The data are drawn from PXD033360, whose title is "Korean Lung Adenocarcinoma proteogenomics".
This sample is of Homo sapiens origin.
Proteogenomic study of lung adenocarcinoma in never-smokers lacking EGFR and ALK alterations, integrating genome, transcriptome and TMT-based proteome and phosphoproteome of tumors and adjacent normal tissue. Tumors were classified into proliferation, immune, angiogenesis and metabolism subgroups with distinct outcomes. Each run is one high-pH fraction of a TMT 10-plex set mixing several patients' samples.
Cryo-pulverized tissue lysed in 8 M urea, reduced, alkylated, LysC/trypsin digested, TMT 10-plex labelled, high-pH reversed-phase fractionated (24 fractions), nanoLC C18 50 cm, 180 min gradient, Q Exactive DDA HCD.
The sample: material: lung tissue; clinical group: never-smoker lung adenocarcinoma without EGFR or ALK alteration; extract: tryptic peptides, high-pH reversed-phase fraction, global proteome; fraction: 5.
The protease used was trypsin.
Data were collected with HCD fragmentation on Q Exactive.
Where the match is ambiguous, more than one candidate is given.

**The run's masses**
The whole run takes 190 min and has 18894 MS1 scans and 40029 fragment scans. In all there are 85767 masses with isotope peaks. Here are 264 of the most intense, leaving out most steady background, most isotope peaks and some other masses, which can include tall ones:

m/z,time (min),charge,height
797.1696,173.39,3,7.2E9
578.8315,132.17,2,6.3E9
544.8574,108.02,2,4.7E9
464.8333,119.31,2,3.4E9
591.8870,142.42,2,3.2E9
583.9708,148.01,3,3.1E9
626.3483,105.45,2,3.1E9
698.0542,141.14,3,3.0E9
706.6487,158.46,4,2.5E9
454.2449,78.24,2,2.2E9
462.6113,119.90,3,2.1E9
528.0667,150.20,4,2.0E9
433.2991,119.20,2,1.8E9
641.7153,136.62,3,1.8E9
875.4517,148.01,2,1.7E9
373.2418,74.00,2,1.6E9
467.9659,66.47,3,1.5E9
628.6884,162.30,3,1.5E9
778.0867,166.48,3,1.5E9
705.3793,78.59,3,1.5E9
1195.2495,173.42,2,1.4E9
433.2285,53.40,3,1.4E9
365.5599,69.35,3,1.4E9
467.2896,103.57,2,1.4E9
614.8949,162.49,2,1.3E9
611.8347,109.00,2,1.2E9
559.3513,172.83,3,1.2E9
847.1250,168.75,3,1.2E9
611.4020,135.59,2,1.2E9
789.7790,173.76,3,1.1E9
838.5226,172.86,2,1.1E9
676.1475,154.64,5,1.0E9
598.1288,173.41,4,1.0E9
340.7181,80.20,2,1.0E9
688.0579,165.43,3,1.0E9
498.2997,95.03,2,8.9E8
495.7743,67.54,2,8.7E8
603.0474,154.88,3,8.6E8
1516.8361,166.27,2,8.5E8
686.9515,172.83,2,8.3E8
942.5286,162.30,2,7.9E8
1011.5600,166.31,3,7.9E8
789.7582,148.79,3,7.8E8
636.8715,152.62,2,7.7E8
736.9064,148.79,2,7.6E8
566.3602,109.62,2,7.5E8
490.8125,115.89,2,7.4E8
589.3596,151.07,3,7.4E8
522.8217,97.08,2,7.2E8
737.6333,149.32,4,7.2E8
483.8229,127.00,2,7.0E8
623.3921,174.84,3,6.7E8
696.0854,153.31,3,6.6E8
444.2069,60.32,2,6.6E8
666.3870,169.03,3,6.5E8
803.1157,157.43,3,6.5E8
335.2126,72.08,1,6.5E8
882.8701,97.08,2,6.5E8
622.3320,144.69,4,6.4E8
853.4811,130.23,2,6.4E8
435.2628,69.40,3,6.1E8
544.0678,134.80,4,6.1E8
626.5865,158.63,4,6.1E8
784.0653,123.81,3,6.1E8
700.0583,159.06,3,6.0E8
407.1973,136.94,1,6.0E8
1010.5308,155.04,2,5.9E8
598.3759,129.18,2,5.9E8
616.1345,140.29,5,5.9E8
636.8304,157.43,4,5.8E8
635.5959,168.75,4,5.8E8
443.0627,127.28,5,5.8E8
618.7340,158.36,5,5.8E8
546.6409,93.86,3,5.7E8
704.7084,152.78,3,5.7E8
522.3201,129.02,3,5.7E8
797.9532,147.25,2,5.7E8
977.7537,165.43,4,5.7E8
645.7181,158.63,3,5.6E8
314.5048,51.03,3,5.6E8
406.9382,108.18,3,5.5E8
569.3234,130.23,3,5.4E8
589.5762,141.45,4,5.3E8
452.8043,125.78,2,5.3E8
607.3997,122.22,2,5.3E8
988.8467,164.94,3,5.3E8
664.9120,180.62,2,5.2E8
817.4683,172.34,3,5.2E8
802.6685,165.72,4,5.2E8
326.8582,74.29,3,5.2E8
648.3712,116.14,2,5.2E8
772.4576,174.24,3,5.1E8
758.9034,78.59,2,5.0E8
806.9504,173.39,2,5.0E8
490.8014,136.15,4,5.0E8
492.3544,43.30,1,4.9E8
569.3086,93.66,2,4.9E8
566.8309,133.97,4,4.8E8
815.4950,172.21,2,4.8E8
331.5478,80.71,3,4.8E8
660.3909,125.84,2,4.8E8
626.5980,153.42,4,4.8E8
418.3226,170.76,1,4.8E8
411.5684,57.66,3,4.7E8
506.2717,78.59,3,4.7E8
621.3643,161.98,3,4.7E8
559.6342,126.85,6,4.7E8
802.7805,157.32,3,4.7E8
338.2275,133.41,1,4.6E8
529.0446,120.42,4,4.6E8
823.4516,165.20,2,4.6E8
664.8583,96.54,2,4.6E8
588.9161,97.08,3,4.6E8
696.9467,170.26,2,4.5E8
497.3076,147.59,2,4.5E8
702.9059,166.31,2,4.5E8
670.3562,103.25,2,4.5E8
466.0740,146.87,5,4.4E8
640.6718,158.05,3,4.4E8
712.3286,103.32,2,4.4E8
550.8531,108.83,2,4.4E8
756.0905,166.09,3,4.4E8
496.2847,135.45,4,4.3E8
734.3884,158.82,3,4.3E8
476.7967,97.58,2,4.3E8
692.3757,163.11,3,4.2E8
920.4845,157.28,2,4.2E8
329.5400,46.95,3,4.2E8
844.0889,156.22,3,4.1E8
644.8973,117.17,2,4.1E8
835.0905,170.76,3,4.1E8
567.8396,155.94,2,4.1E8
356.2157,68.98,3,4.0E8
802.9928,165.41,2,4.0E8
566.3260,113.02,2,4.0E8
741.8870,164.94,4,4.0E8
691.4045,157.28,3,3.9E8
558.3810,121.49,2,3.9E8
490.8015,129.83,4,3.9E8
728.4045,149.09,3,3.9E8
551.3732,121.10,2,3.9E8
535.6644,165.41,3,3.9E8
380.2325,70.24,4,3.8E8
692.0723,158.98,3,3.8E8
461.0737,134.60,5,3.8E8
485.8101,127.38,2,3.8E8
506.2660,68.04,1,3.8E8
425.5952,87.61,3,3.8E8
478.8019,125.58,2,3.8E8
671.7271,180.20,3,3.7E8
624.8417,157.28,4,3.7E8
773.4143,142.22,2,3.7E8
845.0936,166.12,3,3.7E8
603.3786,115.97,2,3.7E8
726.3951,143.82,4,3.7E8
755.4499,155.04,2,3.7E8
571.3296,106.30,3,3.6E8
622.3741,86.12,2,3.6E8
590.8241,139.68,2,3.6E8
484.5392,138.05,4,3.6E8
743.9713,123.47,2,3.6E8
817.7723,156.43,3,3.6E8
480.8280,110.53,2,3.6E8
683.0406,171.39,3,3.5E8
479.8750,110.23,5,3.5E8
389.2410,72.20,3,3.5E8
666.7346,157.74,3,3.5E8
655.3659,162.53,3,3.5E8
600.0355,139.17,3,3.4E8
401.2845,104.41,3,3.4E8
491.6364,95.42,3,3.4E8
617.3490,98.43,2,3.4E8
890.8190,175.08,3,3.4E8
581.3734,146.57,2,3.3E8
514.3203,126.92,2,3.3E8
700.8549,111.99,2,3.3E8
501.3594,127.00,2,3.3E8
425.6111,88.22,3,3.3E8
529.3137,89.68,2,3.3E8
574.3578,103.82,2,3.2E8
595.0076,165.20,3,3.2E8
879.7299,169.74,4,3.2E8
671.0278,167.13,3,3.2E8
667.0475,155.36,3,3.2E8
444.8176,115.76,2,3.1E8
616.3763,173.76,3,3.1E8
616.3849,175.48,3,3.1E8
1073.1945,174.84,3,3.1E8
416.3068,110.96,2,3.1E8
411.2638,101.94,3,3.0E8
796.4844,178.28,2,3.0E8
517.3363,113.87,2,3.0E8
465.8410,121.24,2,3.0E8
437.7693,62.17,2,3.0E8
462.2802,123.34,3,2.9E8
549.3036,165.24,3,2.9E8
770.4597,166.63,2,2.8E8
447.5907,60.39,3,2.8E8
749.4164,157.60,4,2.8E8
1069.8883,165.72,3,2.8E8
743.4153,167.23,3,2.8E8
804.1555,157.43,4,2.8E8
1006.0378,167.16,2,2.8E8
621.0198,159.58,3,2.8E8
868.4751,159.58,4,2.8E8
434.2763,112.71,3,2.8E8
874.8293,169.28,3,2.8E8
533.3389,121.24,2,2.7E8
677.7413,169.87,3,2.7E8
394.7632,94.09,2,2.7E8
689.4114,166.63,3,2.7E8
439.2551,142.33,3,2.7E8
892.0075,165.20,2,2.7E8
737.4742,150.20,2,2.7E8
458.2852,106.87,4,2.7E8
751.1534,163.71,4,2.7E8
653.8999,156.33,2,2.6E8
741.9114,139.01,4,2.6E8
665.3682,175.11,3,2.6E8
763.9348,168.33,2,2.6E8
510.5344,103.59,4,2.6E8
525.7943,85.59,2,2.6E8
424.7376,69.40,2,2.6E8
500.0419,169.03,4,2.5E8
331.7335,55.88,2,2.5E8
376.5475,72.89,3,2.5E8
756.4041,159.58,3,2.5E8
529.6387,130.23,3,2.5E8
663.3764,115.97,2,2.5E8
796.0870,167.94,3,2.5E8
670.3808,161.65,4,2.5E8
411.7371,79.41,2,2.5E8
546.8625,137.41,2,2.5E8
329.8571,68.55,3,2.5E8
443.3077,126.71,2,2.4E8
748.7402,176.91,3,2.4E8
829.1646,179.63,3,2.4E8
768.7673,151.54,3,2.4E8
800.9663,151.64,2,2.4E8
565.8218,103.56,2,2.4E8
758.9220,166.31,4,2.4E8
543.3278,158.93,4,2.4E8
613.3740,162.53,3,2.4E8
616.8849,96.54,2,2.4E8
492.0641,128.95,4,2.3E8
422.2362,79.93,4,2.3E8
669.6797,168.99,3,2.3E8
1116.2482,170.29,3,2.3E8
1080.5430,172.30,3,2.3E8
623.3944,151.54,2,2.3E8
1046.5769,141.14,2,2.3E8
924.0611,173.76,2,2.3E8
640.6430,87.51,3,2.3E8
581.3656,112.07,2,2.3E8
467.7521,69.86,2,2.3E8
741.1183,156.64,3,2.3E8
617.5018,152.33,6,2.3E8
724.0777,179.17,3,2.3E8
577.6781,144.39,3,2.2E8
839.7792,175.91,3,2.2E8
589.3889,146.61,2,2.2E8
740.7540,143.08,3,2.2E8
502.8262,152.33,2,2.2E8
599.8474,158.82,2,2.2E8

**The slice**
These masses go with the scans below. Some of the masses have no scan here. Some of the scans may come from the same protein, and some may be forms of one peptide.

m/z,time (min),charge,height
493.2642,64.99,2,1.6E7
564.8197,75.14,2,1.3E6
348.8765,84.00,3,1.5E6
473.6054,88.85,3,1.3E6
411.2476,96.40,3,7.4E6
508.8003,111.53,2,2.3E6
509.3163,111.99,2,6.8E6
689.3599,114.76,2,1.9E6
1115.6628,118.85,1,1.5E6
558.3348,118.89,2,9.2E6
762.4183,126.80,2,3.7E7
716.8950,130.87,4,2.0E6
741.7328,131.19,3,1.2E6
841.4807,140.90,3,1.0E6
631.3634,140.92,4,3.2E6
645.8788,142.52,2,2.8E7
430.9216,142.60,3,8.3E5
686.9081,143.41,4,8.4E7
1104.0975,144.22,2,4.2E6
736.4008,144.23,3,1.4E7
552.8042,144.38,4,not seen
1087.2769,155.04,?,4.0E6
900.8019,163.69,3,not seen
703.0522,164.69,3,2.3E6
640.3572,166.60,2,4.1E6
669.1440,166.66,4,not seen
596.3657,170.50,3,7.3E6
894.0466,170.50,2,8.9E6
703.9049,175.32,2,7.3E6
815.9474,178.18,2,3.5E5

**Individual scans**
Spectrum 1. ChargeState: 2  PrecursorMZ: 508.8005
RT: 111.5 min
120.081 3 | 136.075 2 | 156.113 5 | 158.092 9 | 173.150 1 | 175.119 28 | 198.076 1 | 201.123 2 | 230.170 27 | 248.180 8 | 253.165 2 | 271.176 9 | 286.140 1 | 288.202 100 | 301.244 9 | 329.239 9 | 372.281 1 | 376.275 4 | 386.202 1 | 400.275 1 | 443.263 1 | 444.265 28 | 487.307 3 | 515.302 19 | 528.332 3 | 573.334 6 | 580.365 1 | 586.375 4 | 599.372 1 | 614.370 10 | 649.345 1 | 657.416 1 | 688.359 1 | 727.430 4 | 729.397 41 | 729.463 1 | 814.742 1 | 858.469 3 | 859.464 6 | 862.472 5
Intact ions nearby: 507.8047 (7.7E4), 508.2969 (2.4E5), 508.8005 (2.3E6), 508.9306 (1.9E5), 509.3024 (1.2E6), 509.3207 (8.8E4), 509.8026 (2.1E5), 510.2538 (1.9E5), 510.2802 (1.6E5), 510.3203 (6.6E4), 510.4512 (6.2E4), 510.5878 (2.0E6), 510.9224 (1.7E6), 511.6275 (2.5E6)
Match: [TMT6plex]-VDAVDLR (very high)
Protein: Zinc finger FYVE domain-containing protein 16 (ZFYVE16, Q7Z3T8)
Fragment assignments:
175.119: y1
288.202: y2
573.334: y5
688.359: y6
329.239: b1
444.265: b2
515.302: b3
614.370: b4
729.397: b5
158.092: y1-NH3
271.176: y2-NH3
386.202: y3-NH3
301.244: a1
487.307: a3
586.375: a4
286.140: int(DAV)
230.170: intact tag

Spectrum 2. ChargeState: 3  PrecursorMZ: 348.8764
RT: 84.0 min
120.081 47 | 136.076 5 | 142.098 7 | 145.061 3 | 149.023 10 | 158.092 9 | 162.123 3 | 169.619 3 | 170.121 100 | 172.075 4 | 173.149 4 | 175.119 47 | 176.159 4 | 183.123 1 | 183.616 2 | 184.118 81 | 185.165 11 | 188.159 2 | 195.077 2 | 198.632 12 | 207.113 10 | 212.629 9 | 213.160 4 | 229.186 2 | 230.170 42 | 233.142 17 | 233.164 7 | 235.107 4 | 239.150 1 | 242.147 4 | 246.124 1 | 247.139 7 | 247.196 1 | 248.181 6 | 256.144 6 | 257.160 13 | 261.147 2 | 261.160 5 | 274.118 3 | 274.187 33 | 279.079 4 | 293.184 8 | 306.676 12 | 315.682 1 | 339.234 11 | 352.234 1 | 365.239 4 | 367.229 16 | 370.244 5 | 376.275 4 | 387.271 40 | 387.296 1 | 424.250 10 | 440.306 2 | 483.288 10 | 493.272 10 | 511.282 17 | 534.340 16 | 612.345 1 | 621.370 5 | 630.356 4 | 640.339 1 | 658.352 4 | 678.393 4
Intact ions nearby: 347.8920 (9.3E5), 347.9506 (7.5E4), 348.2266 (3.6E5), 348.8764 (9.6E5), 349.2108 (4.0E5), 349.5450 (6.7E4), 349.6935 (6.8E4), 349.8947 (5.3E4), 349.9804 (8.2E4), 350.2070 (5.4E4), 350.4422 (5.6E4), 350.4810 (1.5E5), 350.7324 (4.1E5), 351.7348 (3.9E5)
Match: [TMT6plex]-HGSFLVR (very high)
Protein: Tyrosine-protein phosphatase non-receptor type 11 (PTPN11, Q06124)
Fragment assignments:
175.119: y1
274.187: y2
387.271: y3
534.340: y4
621.370: y5
678.393: y6
367.229: b1
184.118: b1²⁺
424.250: b2
212.629: b2²⁺
511.282: b3
256.144: b3²⁺
658.352: b4
158.092: y1-NH3
257.160: y2-NH3
370.244: y3-NH3
493.272: b3-H2O
247.139: b3-H2O²⁺
640.339: b4-H2O
339.234: a1
483.288: a3
630.356: a4
145.061: int(GS)
185.165: int(LV-CO)
207.113: int(SF-CO)
213.160: int(LV)
233.164: int(FL-CO)
235.107: int(SF)
261.160: int(FL)
120.081: F immonium
230.170: intact tag

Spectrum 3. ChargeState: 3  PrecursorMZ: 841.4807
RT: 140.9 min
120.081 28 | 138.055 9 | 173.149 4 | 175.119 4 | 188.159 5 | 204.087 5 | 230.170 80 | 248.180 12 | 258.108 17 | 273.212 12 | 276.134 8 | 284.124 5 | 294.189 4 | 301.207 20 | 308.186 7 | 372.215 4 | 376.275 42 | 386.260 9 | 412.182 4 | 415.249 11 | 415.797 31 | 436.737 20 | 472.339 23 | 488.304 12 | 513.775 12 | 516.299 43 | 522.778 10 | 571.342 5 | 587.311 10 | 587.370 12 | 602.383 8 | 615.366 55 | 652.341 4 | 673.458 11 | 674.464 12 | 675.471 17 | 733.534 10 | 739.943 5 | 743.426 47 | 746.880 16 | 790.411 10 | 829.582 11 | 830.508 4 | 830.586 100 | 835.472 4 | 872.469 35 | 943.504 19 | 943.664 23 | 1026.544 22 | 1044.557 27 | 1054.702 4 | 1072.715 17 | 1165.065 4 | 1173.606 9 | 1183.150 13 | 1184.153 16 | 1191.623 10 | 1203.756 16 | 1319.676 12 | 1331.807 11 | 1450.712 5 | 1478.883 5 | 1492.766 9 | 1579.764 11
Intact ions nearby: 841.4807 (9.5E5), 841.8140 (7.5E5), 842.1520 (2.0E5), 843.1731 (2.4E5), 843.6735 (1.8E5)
Match: [TMT6plex]-ANTVQEATFQMELPK[TMT6plex]K[TMT6plex] (very high)
Protein: Inter-alpha-trypsin inhibitor heavy chain H4 (ITIH4, Q14624)
Fragment assignments:
376.275: y1
733.534: y2
830.586: y3
415.797: y3²⁺
943.664: y4
472.339: y4²⁺
1072.715: y5
1203.756: y6
602.383: y6²⁺
1331.807: y7
1478.883: y8
739.943: y8²⁺
301.207: b1
415.249: b2
516.299: b3
615.366: b4
743.426: b5
872.469: b6
943.504: b7
1044.557: b8
1191.623: b9
1319.676: b10
1450.712: b11
1579.764: b12
1054.702: y5-H2O
1026.544: b8-H2O
1173.606: b9-H2O
273.212: a1
488.304: a3
587.370: a4
835.472: parent-H2O³⁺
258.108: int(QE)
276.134: int(FQ)
120.081: F immonium
230.170: intact tag

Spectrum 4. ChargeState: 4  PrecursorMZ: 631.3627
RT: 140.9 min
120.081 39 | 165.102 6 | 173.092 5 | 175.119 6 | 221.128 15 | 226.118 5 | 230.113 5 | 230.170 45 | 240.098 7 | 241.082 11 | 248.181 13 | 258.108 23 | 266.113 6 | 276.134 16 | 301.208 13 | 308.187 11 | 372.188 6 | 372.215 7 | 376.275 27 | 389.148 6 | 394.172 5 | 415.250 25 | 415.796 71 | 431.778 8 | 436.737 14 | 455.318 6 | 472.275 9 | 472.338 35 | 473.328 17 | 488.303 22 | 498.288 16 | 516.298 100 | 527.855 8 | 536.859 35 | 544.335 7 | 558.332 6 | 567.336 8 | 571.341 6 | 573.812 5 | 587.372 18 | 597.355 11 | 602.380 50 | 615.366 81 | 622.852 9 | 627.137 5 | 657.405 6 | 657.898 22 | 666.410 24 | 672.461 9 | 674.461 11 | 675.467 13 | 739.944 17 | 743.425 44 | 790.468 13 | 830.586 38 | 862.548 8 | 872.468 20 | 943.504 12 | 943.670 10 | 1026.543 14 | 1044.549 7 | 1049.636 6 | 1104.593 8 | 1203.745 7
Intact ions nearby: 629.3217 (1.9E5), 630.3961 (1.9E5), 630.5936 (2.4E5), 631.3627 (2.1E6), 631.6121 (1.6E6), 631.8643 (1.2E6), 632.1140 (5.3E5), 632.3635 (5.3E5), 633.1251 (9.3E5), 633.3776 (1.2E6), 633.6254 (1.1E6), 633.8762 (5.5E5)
Same neutral mass as scan 3, in a different charge state and at about the same time. The peaks in common include scan 3's y1, y3, y3²⁺, y4, y4²⁺, y6, y6²⁺ and y8²⁺.
Match: [TMT6plex]-ANTVQEATFQMELPK[TMT6plex]K[TMT6plex] (very high)
Protein: Inter-alpha-trypsin inhibitor heavy chain H4 (ITIH4, Q14624)
Fragment assignments:
376.275: y1
830.586: y3
415.796: y3²⁺
943.670: y4
472.338: y4²⁺
536.859: y5²⁺
1203.745: y6
602.380: y6²⁺
666.410: y7²⁺
739.944: y8²⁺
790.468: y9²⁺
301.208: b1
415.250: b2
516.298: b3
615.366: b4
743.425: b5
872.468: b6
943.504: b7
1044.549: b8
527.855: y5-H2O²⁺
657.405: y7-H2O²⁺
657.898: y7-NH3²⁺
498.288: b3-H2O
597.355: b4-H2O
1026.543: b8-H2O
488.303: a3
587.372: a4
173.092: int(AT)
230.113: int(QE-CO)
240.098: int(QE-H2O)
258.108: int(QE)
276.134: int(FQ)
389.148: int(QME)
455.318: int(PK[TMT6plex])
120.081: F immonium
230.170: intact tag

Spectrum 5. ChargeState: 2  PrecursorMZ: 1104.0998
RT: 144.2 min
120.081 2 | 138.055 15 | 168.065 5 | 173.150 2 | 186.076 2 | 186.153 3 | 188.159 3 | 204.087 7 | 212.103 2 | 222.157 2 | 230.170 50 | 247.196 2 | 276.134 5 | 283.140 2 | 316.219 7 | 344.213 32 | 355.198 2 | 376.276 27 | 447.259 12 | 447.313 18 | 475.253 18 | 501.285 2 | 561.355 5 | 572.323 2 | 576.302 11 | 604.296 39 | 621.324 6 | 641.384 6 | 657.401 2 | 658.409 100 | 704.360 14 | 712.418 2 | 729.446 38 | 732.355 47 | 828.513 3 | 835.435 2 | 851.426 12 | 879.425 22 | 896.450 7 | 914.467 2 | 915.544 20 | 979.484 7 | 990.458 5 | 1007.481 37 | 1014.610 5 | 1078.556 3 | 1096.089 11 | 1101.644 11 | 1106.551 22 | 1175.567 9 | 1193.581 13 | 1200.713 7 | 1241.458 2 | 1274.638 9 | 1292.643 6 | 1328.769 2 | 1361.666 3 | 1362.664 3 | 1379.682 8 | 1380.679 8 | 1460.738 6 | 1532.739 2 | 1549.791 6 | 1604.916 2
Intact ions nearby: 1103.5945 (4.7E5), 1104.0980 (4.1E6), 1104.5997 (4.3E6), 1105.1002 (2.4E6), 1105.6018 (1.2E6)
Match: [TMT6plex]-NMEQFQVSVSVAPNAK[TMT6plex] (very high)
Protein: Inter-alpha-trypsin inhibitor heavy chain H4 (ITIH4, Q14624)
Fragment assignments:
376.276: y1
447.313: y2
561.355: y3
658.409: y4
729.446: y5
828.513: y6
915.544: y7
1014.610: y8
1101.644: y9
1200.713: y10
1328.769: y11
344.213: b1
475.253: b2
604.296: b3
732.355: b4
879.425: b5
1007.481: b6
1106.551: b7
1193.581: b8
1292.643: b9
1379.682: b10
1549.791: b12
641.384: y4-NH3
712.418: y5-NH3
990.458: b6-NH3
1175.567: b8-H2O
1274.638: b9-H2O
1361.666: b10-H2O
1362.664: b10-NH3
1460.738: b11-H2O
316.219: a1
447.259: a2
576.302: a3
704.360: a4
851.426: a5
979.484: a6
1078.556: a7
212.103: int(PN)
276.134: int(QF)
283.140: int(APN)
355.198: int(SVAP)
120.081: F immonium
230.170: intact tag
1380.679: b10 isotope

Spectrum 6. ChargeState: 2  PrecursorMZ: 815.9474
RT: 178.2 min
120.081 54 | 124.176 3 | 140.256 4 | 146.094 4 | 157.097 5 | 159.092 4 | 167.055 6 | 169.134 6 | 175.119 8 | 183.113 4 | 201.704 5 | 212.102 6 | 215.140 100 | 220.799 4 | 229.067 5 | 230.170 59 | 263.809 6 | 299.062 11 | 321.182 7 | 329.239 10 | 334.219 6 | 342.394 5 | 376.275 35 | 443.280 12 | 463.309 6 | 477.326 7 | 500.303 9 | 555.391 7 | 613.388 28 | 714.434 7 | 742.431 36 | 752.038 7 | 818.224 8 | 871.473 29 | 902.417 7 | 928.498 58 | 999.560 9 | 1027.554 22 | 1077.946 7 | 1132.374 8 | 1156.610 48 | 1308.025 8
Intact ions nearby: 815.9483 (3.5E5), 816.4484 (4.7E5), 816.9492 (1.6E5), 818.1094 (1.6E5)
Match: [TMT6plex]-VNGLEEGVEFLPV (very high)
Protein: Suppressor of tumorigenicity 14 protein (ST14, Q9Y5Y6)
Fragment assignments:
215.140: y2
329.239: b1
443.280: b2
500.303: b3
613.388: b4
742.431: b5
871.473: b6
928.498: b7
1027.554: b8
1156.610: b9
714.434: a5
157.097: int(GV)
120.081: F immonium
230.170: intact tag

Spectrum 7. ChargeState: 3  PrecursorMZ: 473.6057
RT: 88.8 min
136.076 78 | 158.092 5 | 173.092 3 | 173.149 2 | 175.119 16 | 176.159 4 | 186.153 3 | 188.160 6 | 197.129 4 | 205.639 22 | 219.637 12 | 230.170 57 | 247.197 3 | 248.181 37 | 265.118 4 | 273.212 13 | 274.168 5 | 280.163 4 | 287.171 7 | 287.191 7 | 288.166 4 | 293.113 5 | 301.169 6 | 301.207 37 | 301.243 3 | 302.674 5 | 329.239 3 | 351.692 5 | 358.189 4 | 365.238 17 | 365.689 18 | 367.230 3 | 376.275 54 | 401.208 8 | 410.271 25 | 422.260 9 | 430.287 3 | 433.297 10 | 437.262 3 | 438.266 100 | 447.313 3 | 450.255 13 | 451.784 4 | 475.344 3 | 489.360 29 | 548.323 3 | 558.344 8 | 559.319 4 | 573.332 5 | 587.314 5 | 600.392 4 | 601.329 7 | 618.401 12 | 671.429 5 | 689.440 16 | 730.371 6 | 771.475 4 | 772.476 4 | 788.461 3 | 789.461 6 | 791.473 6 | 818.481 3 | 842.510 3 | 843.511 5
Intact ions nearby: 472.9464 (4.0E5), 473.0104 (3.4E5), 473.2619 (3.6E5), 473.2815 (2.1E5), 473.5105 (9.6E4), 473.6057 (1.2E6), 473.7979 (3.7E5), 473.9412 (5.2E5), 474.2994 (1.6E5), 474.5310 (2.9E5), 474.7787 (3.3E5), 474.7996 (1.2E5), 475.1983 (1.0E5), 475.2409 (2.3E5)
Match: [TMT6plex]-AHYEAEIK[TMT6plex] (very high)
Protein: Glomulin (GLMN, Q92990)
Fragment assignments:
376.275: y1
489.360: y2
618.401: y3
689.440: y4
818.481: y5
301.207: b1
438.266: b2
219.637: b2²⁺
601.329: b3
301.169: b3²⁺
730.371: b4
365.689: b4²⁺
401.208: b5²⁺
600.392: y3-H2O
671.429: y4-H2O
273.212: a1
410.271: a2
573.332: a3
265.118: int(YE-CO)
293.113: int(YE)
136.076: Y immonium
230.170: intact tag

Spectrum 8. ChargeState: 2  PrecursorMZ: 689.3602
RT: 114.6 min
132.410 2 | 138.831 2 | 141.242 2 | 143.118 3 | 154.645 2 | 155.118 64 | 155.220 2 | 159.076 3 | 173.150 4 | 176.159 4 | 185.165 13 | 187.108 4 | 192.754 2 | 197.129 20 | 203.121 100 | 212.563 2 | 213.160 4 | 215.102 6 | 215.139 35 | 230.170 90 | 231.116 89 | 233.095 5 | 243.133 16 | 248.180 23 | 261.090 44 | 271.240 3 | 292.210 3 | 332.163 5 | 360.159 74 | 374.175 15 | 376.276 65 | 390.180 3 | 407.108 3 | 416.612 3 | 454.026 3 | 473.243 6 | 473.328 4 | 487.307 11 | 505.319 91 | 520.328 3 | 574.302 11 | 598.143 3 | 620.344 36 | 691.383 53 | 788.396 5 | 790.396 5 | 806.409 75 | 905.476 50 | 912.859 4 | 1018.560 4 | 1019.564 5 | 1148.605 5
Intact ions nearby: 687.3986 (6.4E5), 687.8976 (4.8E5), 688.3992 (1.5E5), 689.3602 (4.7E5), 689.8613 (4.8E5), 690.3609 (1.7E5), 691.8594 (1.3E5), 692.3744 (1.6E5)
Match: VMEIVDADEK[TMT6plex] (very high)
Protein: FACT complex subunit SPT16 (SUPT16H, Q9Y5B9)
Fragment assignments:
376.276: y1
505.319: y2
620.344: y3
691.383: y4
806.409: y5
905.476: y6
1018.560: y7
574.302: y8²⁺
231.116: b2
360.159: b3
473.243: b4
487.307: y2-H2O
788.396: y5-H2O
203.121: a2
332.163: a3
185.165: int(IV-CO)
187.108: int(VD-CO)
213.160: int(IV)
215.102: int(VD)
215.139: int(EI-CO)
233.095: int(ME-CO)
243.133: int(EI)
261.090: int(ME)
374.175: int(MEI)
230.170: intact tag
1019.564: y7 isotope

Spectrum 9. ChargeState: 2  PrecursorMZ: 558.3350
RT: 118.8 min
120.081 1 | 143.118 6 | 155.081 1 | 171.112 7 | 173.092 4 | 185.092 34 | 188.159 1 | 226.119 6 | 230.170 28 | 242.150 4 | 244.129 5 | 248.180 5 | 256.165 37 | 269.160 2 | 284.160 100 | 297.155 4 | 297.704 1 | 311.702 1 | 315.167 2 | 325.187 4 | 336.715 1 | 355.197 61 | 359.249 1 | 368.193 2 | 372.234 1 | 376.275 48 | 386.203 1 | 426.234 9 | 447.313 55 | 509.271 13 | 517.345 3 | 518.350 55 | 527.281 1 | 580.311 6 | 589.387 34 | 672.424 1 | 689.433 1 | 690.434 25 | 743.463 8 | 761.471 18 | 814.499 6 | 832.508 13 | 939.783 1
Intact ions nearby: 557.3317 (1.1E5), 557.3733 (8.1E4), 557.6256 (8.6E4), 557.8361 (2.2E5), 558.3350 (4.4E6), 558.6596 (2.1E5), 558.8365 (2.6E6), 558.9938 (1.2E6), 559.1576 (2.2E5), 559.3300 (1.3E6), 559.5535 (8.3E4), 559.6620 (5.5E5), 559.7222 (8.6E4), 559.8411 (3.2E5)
Match: [Acetyl]-AAVAATAAAK[TMT6plex] (very high)
Protein: Very-long-chain (3R)-3-hydroxyacyl-CoA dehydratase 2 (HACD2, Q6Y1H2)
Fragment assignments:
376.275: y1
447.313: y2
518.350: y3
589.387: y4
690.434: y5
761.471: y6
832.508: y7
185.092: b2
284.160: b3
355.197: b4
426.234: b5
527.281: b6
359.249: y1-NH3
672.424: y5-H2O
336.715: y5-H2O²⁺
743.463: y6-H2O
372.234: y6-H2O²⁺
814.499: y7-H2O
509.271: b6-H2O
580.311: b7-H2O
256.165: a3
143.118: int(AV-CO)
155.081: int(AT-H2O)
171.112: int(AV)
173.092: int(AT)
226.119: int(AAT-H2O)
242.150: int(AVA)
244.129: int(AAT)
315.167: int(AATA)
230.170: intact tag

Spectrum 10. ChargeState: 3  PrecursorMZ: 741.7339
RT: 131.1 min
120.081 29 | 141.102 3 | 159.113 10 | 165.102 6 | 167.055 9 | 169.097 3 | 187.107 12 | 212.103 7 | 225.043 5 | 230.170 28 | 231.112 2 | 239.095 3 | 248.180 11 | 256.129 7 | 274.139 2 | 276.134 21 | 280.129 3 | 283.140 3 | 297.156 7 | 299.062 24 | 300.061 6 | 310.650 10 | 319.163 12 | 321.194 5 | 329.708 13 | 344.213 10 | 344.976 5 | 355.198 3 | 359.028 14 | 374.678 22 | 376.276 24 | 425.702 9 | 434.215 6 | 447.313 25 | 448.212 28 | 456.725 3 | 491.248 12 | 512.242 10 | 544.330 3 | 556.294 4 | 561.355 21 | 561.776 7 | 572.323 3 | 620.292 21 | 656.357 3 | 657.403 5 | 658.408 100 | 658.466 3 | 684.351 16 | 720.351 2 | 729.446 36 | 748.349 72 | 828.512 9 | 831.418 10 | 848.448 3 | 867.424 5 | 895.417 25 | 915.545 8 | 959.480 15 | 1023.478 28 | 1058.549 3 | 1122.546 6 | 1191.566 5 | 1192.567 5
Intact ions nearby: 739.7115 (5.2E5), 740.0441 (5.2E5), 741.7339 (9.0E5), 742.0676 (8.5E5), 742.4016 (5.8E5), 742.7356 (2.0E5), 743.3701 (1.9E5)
Compared with scan 5, the neutral mass is about 15.99 Da heavier. Shared peaks include that scan's b1, y1, y2, y3, y4, y5, y6 and y7. Shifted by that mass: scan 5's b2 to 491.248, b3 to 620.292, b4 to 748.349, b5 to 895.417, b6 to 1023.478.
Match: [TMT6plex]-NM[Oxidation]EQFQVSVSVAPNAK[TMT6plex] (very high)
Protein: Inter-alpha-trypsin inhibitor heavy chain H4 (ITIH4, Q14624)
Fragment assignments:
376.276: y1
447.313: y2
561.355: y3
658.408: y4
329.708: y4²⁺
729.446: y5
828.512: y6
915.545: y7
344.213: b1
491.248: b2
620.292: b3
748.349: b4
895.417: b5
1023.478: b6
1122.546: b7
544.330: y3-NH3
321.194: y4-NH3²⁺
556.294: b3-CH4SO
684.351: b4-CH4SO
831.418: b5-CH4SO
959.480: b6-CH4SO
1058.549: b7-CH4SO
1191.566: b8-H2O
720.351: a4
867.424: a5
141.102: int(AP-CO)
159.113: int(VS-CO)
169.097: int(AP)
187.107: int(VS)
212.103: int(PN)
256.129: int(SVS-H2O)
274.139: int(SVS)
276.134: int(QF)
283.140: int(APN)
355.198: int(SVAP)
120.081: F immonium
230.170: intact tag
1192.567: b8-H2O isotope

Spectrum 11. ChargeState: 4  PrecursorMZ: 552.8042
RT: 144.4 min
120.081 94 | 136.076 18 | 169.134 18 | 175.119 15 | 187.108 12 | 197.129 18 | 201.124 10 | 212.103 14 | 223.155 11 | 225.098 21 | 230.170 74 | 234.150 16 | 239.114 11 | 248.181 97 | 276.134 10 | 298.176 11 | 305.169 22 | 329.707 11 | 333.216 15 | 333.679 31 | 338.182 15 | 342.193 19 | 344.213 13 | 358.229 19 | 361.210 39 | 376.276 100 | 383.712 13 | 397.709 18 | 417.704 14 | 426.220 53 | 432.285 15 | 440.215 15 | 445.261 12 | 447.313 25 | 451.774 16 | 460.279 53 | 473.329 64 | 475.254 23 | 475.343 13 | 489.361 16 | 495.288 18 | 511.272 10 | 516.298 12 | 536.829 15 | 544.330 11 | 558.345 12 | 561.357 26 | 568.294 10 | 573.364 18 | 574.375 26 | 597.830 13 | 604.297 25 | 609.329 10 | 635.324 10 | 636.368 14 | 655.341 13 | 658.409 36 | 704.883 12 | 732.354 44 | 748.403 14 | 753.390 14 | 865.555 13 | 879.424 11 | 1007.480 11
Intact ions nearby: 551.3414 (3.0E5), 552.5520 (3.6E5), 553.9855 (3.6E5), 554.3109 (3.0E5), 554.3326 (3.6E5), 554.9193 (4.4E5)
Match: [TMT6plex]-NMEQFQVSVSVAPNAK[TMT6plex] via the M+1 peak (very high)
Protein: Inter-alpha-trypsin inhibitor heavy chain H4 (ITIH4, Q14624)
Fragment assignments:
376.276: y1
447.313: y2
561.357: y3
658.409: y4
329.707: y4²⁺
344.213: b1
475.254: b2
604.297: b3
732.354: b4
879.424: b5
1007.480: b6
544.330: y3-NH3
120.081: F immonium
230.170: intact tag

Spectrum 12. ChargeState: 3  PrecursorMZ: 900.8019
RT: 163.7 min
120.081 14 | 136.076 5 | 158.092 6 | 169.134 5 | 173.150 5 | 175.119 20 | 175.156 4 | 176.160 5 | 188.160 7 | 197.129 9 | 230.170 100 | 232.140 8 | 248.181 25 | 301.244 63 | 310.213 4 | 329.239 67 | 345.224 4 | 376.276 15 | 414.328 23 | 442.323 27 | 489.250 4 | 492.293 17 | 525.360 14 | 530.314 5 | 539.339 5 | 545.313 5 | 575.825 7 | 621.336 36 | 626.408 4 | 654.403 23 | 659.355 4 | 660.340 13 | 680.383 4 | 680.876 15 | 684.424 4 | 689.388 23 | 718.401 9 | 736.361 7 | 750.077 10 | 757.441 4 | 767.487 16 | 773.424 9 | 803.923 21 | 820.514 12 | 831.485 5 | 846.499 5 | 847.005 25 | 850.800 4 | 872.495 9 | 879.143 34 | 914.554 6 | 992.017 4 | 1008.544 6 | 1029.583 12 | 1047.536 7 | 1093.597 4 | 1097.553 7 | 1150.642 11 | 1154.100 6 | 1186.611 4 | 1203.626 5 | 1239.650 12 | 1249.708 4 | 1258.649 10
Match: [TMT6plex]-VIM[Oxidation]ELFDN[Deamidated]DQVGK[TMT6plex]DEFLGR (low); [TMT6plex]-VIM[Oxidation]ELFDNDQVGK[TMT6plex]DEFLGR via the M+1 peak (very low)
Protein: Myoferlin (MYOF, Q9NZM1), if the peptide is right
Fragment assignments, taking the likeliest candidate:
175.119: y1
232.140: y2
345.224: y3
492.293: y4
621.336: y5
736.361: y6
1150.642: y8
575.825: y8²⁺
1249.708: y9
689.388: y10²⁺
329.239: b1
442.323: b2
718.401: b4
831.485: b5
158.092: y1-NH3
680.383: y10-H2O²⁺
680.876: y10-NH3²⁺
525.360: b3-CH4SO
654.403: b4-CH4SO
767.487: b5-CH4SO
914.554: b6-CH4SO
1029.583: b7-CH4SO
301.244: a1
414.328: a2
530.314: int(GK[TMT6plex]D)
659.355: int(GK[TMT6plex]DE)
120.081: F immonium
230.170: intact tag

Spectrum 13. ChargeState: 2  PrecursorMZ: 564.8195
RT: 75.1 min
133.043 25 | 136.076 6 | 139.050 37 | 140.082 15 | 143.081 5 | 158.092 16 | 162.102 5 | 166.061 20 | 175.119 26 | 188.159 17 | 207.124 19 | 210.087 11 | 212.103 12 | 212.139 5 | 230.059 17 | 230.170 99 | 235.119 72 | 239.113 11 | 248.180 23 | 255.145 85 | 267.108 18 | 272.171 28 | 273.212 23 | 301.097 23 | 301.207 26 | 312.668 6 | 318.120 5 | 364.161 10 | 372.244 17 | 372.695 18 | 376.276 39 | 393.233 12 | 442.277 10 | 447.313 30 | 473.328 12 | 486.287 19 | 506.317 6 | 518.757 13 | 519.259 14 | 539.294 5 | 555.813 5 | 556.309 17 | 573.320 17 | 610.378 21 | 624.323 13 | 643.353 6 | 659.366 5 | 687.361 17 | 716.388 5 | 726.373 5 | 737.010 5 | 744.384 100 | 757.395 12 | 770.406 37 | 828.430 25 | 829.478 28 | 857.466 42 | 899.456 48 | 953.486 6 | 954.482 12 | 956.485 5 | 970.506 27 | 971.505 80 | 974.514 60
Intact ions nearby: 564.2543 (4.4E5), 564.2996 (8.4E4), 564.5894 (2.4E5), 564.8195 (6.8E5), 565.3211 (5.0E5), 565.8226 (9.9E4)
Match: [TMT6plex]-AANSNGLPR (very high)
Protein: SH3 domain-binding protein 4 (SH3BP4, Q9P0V3)
Fragment assignments:
175.119: y1
272.171: y2
442.277: y4
643.353: y6
757.395: y7
828.430: y8
301.207: b1
372.244: b2
486.287: b3
573.320: b4
687.361: b5
744.384: b6
857.466: b7
158.092: y1-NH3
255.145: y2-NH3
539.294: y5-NH3
726.373: b6-H2O
273.212: a1
659.366: a5
716.388: a6
829.478: a7
555.813: parent-H2O²⁺
556.309: parent-NH3²⁺
230.170: intact tag

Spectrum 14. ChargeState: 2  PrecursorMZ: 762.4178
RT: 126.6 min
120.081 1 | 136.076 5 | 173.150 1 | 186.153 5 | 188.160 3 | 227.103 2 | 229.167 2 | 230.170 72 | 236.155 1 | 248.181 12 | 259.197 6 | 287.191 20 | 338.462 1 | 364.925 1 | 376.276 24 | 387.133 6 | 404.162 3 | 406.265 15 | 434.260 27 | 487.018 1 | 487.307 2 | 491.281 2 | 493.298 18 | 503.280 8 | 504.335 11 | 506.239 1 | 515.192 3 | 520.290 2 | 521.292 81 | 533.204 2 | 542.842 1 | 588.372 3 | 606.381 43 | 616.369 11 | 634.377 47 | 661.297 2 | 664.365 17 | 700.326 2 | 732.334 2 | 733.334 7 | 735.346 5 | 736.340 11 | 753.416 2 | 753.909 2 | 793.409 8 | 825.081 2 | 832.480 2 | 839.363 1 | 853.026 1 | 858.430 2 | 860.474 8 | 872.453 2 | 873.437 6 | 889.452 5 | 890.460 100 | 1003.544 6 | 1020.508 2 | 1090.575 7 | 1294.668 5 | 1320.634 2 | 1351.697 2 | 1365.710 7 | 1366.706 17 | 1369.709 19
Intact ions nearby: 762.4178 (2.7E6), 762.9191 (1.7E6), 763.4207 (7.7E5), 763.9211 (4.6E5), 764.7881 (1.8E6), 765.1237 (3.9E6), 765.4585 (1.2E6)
Match: [TMT6plex]-GFSIPEC[Carbamidomethyl]QK[TMT6plex] (very high)
Protein: Citrate synthase, mitochondrial (CS, O75390)
Fragment assignments:
376.276: y1
504.335: y2
664.365: y3
793.409: y4
890.460: y5
1003.544: y6
1090.575: y7
287.191: b1
434.260: b2
521.292: b3
634.377: b4
860.474: b6
1020.508: b7
487.307: y2-NH3
872.453: y5-H2O
873.437: y5-NH3
503.280: b3-H2O
616.369: b4-H2O
259.197: a1
406.265: a2
493.298: a3
606.381: a4
832.480: a6
753.416: parent-H2O²⁺
753.909: parent-NH3²⁺
227.103: int(PE)
387.133: int(PEC[Carbamidomethyl])
515.192: int(PEC[Carbamidomethyl]Q)
120.081: F immonium
230.170: intact tag

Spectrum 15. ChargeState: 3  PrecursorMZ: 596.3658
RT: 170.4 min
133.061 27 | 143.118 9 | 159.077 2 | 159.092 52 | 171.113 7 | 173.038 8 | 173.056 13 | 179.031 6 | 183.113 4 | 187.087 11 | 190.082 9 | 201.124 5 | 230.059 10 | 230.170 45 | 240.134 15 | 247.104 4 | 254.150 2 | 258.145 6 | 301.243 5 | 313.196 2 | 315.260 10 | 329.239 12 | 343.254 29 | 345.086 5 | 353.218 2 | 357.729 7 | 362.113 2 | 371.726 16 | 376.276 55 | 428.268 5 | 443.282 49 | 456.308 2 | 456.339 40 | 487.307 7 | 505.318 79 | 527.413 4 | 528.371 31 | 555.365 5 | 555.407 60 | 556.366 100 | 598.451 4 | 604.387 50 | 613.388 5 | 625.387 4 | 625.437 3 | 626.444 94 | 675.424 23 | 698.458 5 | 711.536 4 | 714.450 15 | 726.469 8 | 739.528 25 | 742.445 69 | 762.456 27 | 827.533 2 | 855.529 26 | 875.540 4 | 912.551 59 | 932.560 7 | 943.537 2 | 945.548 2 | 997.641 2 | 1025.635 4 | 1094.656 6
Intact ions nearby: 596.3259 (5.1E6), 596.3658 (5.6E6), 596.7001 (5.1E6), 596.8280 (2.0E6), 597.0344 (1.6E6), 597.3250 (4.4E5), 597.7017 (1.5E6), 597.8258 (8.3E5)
Match: [TMT6plex]-VNIWLGLSAVEK[TMT6plex] (very high)
Protein: Myoferlin (MYOF, Q9NZM1)
Fragment assignments:
376.276: y1
505.318: y2
604.387: y3
675.424: y4
762.456: y5
875.540: y6
932.560: y7
329.239: b1
443.282: b2
556.366: b3
742.445: b4
855.529: b5
912.551: b6
1025.635: b7
487.307: y2-H2O
1094.656: b8-H2O
301.243: a1
528.371: a3
714.450: a4
827.533: a5
997.641: a7
143.118: int(LG-CO)
159.077: int(SA)
171.113: int(LG)
183.113: int(LS-H2O)
201.124: int(LS)
240.134: int(GLS-H2O)
258.145: int(GLS)
159.092: W immonium
230.170: intact tag

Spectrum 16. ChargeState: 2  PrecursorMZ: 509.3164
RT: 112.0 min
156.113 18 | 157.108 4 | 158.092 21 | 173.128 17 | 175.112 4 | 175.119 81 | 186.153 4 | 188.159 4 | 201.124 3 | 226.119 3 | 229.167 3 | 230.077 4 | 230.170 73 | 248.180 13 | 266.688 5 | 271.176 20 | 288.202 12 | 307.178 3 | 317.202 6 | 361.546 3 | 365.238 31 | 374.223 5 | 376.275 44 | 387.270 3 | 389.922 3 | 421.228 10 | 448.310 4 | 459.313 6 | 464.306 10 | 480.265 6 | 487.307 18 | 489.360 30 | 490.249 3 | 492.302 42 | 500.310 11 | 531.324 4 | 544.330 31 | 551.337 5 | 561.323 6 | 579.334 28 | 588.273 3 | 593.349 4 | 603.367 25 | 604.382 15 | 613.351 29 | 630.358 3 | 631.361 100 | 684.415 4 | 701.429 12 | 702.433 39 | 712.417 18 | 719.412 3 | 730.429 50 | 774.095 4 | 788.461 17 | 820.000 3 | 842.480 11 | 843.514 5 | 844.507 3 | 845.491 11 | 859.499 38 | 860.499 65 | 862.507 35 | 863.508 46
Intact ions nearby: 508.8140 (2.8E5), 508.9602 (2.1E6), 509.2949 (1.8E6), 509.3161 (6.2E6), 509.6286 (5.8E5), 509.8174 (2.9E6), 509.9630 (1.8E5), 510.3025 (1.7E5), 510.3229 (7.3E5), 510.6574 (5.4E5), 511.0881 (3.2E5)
Match: [TMT6plex]-SGLGSVLR (very high)
Protein: GRIP1-associated protein 1 (GRIPAP1, Q4V328)
Fragment assignments:
175.119: y1
288.202: y2
387.270: y3
531.324: y5
701.429: y7
317.202: b1
374.223: b2
487.307: b3
544.330: b4
631.361: b5
730.429: b6
843.514: b7
157.108: y1-H2O
158.092: y1-NH3
271.176: y2-NH3
613.351: b5-H2O
712.417: b6-H2O
459.313: a3
603.367: a5
702.433: a6
500.310: parent-H2O²⁺
230.170: intact tag

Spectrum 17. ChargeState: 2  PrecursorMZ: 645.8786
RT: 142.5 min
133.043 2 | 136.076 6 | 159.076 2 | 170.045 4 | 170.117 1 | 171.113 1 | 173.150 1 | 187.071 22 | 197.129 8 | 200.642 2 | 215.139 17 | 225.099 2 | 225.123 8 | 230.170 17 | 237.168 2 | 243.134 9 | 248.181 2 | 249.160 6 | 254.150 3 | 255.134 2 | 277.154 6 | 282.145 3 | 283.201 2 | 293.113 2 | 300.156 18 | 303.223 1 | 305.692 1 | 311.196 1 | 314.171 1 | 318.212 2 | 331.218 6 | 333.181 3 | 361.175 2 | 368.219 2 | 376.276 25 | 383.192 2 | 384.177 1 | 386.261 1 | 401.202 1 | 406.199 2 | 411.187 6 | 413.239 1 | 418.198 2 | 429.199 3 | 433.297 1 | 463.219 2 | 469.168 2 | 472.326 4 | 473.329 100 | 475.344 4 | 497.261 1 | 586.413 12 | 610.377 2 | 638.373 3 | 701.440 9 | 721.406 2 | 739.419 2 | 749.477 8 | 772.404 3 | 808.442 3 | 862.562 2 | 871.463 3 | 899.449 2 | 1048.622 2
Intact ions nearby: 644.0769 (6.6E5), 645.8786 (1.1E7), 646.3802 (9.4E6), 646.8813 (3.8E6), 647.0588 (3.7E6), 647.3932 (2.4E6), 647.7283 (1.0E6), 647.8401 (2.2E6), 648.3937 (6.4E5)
Match: EIGELYLPK[TMT6plex] (very high)
Protein: Alpha-1-antichymotrypsin (SERPINA3, P01011)
Fragment assignments:
376.276: y1
473.329: y2
586.413: y3
749.477: y4
862.562: y5
1048.622: y7
243.134: b2
300.156: b3
429.199: b4
225.123: b2-H2O
282.145: b3-H2O
411.187: b4-H2O
215.139: a2
401.202: a4
159.076: int(GE-CO)
171.113: int(IG)
187.071: int(GE)
249.160: int(LY-CO)
277.154: int(LY)
406.199: int(ELY)
413.239: int(IGEL)
463.219: int(GELY)
136.076: Y immonium
230.170: intact tag

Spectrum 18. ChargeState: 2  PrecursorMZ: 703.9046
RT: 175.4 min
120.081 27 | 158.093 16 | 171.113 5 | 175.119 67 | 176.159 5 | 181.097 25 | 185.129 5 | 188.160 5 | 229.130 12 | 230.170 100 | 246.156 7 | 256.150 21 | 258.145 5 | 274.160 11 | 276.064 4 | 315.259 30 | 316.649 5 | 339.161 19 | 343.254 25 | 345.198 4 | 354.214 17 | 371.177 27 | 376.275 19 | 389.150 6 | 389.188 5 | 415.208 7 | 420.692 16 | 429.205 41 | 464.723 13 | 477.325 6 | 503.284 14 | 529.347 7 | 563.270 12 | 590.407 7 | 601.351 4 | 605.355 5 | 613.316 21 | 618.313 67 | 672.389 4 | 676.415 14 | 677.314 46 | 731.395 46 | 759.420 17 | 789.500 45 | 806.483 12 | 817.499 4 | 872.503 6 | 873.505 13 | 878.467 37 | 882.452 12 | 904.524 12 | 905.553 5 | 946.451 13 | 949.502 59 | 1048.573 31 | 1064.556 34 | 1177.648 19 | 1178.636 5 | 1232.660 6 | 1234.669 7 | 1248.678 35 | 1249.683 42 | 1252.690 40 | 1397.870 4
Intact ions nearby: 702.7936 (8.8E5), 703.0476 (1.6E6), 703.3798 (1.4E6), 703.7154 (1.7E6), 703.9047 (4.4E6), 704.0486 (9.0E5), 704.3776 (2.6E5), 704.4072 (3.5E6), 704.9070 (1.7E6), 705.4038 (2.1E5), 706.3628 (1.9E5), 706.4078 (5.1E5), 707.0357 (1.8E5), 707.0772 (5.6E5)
Match: [TMT6plex]-LC[Carbamidomethyl]DIFAVLAR (very high)
Protein: Ran-binding protein 6 (RANBP6, O60518)
Fragment assignments:
175.119: y1
246.156: y2
529.347: y5
676.415: y6
789.500: y7
904.524: y8
1064.556: y9
343.254: b1
503.284: b2
618.313: b3
731.395: b4
878.467: b5
949.502: b6
1048.573: b7
158.093: y1-NH3
229.130: y2-NH3
315.259: a1
171.113: int(AV)
185.129: int(LA)
276.064: int(C[Carbamidomethyl]D)
389.150: int(C[Carbamidomethyl]DI)
120.081: F immonium
230.170: intact tag

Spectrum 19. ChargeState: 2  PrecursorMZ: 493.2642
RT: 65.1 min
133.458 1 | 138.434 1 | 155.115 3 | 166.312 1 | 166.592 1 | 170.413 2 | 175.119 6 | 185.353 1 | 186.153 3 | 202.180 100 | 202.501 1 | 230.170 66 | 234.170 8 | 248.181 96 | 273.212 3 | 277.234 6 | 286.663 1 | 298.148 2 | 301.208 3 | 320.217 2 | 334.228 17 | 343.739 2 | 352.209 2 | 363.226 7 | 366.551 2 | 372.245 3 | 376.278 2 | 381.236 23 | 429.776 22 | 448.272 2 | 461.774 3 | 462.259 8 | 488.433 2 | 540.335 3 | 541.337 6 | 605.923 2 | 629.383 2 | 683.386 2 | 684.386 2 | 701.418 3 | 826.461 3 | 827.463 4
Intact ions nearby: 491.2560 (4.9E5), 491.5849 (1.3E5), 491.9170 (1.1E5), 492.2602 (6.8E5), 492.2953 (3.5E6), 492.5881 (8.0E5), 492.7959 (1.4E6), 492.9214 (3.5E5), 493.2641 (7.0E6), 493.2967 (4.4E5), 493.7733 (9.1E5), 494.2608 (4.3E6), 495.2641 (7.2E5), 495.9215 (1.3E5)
Match: no confident match

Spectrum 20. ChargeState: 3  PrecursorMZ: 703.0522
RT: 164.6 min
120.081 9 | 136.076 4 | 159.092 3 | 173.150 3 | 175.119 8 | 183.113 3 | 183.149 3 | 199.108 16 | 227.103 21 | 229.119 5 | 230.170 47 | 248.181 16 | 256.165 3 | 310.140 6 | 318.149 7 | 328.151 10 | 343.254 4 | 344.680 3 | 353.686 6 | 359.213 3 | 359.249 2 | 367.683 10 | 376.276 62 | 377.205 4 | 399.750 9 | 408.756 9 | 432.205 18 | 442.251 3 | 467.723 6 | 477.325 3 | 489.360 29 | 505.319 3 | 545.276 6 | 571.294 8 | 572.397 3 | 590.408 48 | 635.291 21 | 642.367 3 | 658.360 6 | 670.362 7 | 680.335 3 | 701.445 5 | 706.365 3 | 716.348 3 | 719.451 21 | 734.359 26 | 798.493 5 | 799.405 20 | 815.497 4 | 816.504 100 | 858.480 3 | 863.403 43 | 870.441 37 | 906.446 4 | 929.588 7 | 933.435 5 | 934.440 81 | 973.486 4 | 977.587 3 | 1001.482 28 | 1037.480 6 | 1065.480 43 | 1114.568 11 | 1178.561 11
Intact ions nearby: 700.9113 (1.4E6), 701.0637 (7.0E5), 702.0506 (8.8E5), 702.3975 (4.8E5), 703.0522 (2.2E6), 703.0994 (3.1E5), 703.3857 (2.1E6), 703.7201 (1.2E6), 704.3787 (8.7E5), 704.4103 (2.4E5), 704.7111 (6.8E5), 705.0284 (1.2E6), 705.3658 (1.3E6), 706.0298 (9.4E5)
Match: [TMT6plex]-M[Oxidation]EEVEAMLLPETLK[TMT6plex] (very high)
Protein: Alpha-1-antichymotrypsin (SERPINA3, P01011)
Fragment assignments:
376.276: y1
489.360: y2
590.408: y3
719.451: y4
816.504: y5
408.756: y5²⁺
929.588: y6
377.205: b1
635.291: b3
734.359: b4
863.403: b5
934.440: b6
1065.480: b7
1178.561: b8
359.249: y1-NH3
572.397: y3-H2O
701.445: y4-H2O
798.493: y5-H2O
399.750: y5-H2O²⁺
442.251: b2-CH4SO
571.294: b3-CH4SO
670.362: b4-CH4SO
716.348: b4-H2O
799.405: b5-CH4SO
870.441: b6-CH4SO
1001.482: b7-CH4SO
1114.568: b8-CH4SO
706.365: a4
906.446: a6
1037.480: a7
199.108: int(PE-CO)
227.103: int(PE)
229.119: int(EV)
310.140: int(PET-H2O)
328.151: int(PET)
230.170: intact tag

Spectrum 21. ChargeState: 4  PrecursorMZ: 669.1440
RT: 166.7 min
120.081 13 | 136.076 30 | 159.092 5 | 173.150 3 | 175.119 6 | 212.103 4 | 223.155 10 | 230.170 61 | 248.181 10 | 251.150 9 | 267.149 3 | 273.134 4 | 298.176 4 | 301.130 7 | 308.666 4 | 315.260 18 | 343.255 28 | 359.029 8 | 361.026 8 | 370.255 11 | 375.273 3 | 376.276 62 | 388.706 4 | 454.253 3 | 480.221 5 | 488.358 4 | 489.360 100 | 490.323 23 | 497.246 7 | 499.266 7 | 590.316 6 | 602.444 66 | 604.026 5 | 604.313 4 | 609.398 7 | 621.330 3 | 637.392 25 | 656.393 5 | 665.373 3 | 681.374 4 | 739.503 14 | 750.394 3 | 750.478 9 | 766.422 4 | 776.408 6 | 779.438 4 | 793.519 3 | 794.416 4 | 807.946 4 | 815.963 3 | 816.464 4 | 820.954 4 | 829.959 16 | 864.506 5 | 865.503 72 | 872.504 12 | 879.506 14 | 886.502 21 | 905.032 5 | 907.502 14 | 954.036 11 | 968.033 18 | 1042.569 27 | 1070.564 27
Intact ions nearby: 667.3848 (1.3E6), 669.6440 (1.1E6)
Match: [TMT6plex]-IFFIDPNERPVTLYHLLK[TMT6plex] (very high)
Protein: YEATS domain-containing protein 4 (YEATS4, O95619)
Fragment assignments:
376.276: y1
489.360: y2
602.444: y3
739.503: y4
370.255: y4²⁺
905.032: y13²⁺
343.255: b1
490.323: b2
637.392: b3
750.478: b4
865.503: b5
681.374: b9²⁺
779.438: b11²⁺
829.959: b12²⁺
886.502: b13²⁺
968.033: b14²⁺
954.036: y14-NH3²⁺
820.954: b12-H2O²⁺
315.260: a1
609.398: a3
212.103: int(PN)
223.155: int(HL-CO)
251.150: int(HL)
273.134: int(YH-CO)
298.176: int(PVT)
301.130: int(YH)
497.246: int(PNER)
120.081: F immonium
136.076: Y immonium
230.170: intact tag

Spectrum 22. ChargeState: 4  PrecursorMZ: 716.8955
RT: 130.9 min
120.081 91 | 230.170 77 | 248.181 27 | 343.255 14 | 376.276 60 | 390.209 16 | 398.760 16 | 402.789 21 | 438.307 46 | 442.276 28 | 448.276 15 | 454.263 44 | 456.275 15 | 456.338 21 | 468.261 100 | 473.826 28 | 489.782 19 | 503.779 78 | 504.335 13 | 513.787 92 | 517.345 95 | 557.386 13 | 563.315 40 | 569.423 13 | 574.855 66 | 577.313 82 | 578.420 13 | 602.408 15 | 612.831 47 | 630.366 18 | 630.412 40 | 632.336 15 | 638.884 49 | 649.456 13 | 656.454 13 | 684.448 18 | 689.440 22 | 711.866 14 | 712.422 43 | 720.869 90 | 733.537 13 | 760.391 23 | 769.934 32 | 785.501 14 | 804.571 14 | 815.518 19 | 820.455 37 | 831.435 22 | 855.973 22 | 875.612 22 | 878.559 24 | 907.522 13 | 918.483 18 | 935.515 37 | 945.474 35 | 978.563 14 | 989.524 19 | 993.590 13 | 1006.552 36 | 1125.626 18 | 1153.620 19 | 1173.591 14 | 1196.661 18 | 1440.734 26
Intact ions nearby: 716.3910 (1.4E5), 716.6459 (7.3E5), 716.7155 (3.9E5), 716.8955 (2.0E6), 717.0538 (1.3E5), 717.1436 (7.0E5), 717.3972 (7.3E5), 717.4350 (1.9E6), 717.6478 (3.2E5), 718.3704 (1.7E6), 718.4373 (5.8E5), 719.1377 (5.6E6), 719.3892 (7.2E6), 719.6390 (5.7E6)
Match: [TMT6plex]-RLYGSEAFATDFQDSAAAK[TMT6plex]K[TMT6plex] via the M+1 peak (very high)
Protein: Alpha-1-antichymotrypsin (SERPINA3, P01011)
Fragment assignments:
376.276: y1
733.537: y2
804.571: y3
402.789: y3²⁺
875.612: y4
438.307: y4²⁺
473.826: y5²⁺
517.345: y6²⁺
574.855: y7²⁺
638.884: y8²⁺
712.422: y9²⁺
769.934: y10²⁺
820.455: y11²⁺
855.973: y12²⁺
935.515: b6
468.261: b6²⁺
1006.552: b7
503.779: b7²⁺
1153.620: b8
577.313: b8²⁺
612.831: b9²⁺
1440.734: b11
720.869: b11²⁺
630.366: y8-NH3²⁺
918.483: b6-NH3
989.524: b7-NH3
711.866: b11-H2O²⁺
907.522: a6
978.563: a7
1125.626: a8
120.081: F immonium
230.170: intact tag

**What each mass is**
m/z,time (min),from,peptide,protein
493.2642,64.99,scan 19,unassigned,-
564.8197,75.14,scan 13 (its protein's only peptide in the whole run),[TMT6plex]-AANSNGLPR,SH3BP4 (rests on one peptide)
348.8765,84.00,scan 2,[TMT6plex]-HGSFLVR,PTPN11
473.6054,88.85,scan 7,[TMT6plex]-AHYEAEIK[TMT6plex],GLMN
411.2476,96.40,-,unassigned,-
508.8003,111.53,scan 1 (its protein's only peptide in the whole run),[TMT6plex]-VDAVDLR,ZFYVE16 (rests on one peptide)
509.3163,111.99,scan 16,[TMT6plex]-SGLGSVLR,GRIPAP1
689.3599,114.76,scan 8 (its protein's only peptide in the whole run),VMEIVDADEK[TMT6plex],SUPT16H (rests on one peptide)
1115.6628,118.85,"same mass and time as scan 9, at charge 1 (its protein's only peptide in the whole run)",[Acetyl]-AAVAATAAAK[TMT6plex],HACD2 (rests on one peptide)
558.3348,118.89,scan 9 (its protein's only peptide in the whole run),[Acetyl]-AAVAATAAAK[TMT6plex],HACD2 (rests on one peptide)
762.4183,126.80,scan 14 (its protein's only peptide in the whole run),[TMT6plex]-GFSIPEC[Carbamidomethyl]QK[TMT6plex],CS (rests on one peptide)
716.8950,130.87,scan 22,[TMT6plex]-RLYGSEAFATDFQDSAAAK[TMT6plex]K[TMT6plex] via the M+1 peak,SERPINA3
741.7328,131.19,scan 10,[TMT6plex]-NM[Oxidation]EQFQVSVSVAPNAK[TMT6plex],ITIH4
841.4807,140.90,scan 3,[TMT6plex]-ANTVQEATFQMELPK[TMT6plex]K[TMT6plex],ITIH4
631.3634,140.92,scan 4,[TMT6plex]-ANTVQEATFQMELPK[TMT6plex]K[TMT6plex],ITIH4
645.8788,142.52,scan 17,EIGELYLPK[TMT6plex],SERPINA3
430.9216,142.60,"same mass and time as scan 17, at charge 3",EIGELYLPK[TMT6plex],SERPINA3
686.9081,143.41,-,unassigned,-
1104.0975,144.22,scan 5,[TMT6plex]-NMEQFQVSVSVAPNAK[TMT6plex],ITIH4
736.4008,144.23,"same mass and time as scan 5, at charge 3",[TMT6plex]-NMEQFQVSVSVAPNAK[TMT6plex],ITIH4
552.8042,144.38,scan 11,[TMT6plex]-NMEQFQVSVSVAPNAK[TMT6plex] via the M+1 peak,ITIH4
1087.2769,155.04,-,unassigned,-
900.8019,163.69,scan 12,[TMT6plex]-VIM[Oxidation]ELFDN[Deamidated]DQVGK[TMT6plex]DEFLGR (uncertain),"MYOF, if the peptide is right"
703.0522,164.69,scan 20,[TMT6plex]-M[Oxidation]EEVEAMLLPETLK[TMT6plex],SERPINA3
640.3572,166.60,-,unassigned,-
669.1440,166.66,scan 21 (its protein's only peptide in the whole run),[TMT6plex]-IFFIDPNERPVTLYHLLK[TMT6plex],YEATS4 (rests on one peptide)
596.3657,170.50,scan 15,[TMT6plex]-VNIWLGLSAVEK[TMT6plex],MYOF
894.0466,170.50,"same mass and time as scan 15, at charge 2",[TMT6plex]-VNIWLGLSAVEK[TMT6plex],MYOF
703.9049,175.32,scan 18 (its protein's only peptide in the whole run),[TMT6plex]-LC[Carbamidomethyl]DIFAVLAR,RANBP6 (rests on one peptide)
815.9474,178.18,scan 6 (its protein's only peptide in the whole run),[TMT6plex]-VNGLEEGVEFLPV,ST14 (rests on one peptide)

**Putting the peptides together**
- Scans 3, 4, 5, 10 and 11: 2 peptides of Inter-alpha-trypsin inhibitor heavy chain H4 (ITIH4, Q14624). These scans cover residues 61-76 and 124-139 of its 930 residues.
- Scans 17, 20 and 22: 3 peptides of Alpha-1-antichymotrypsin (SERPINA3, P01011). These scans cover residues 159-178, 284-297 and 307-315 of its 423 residues.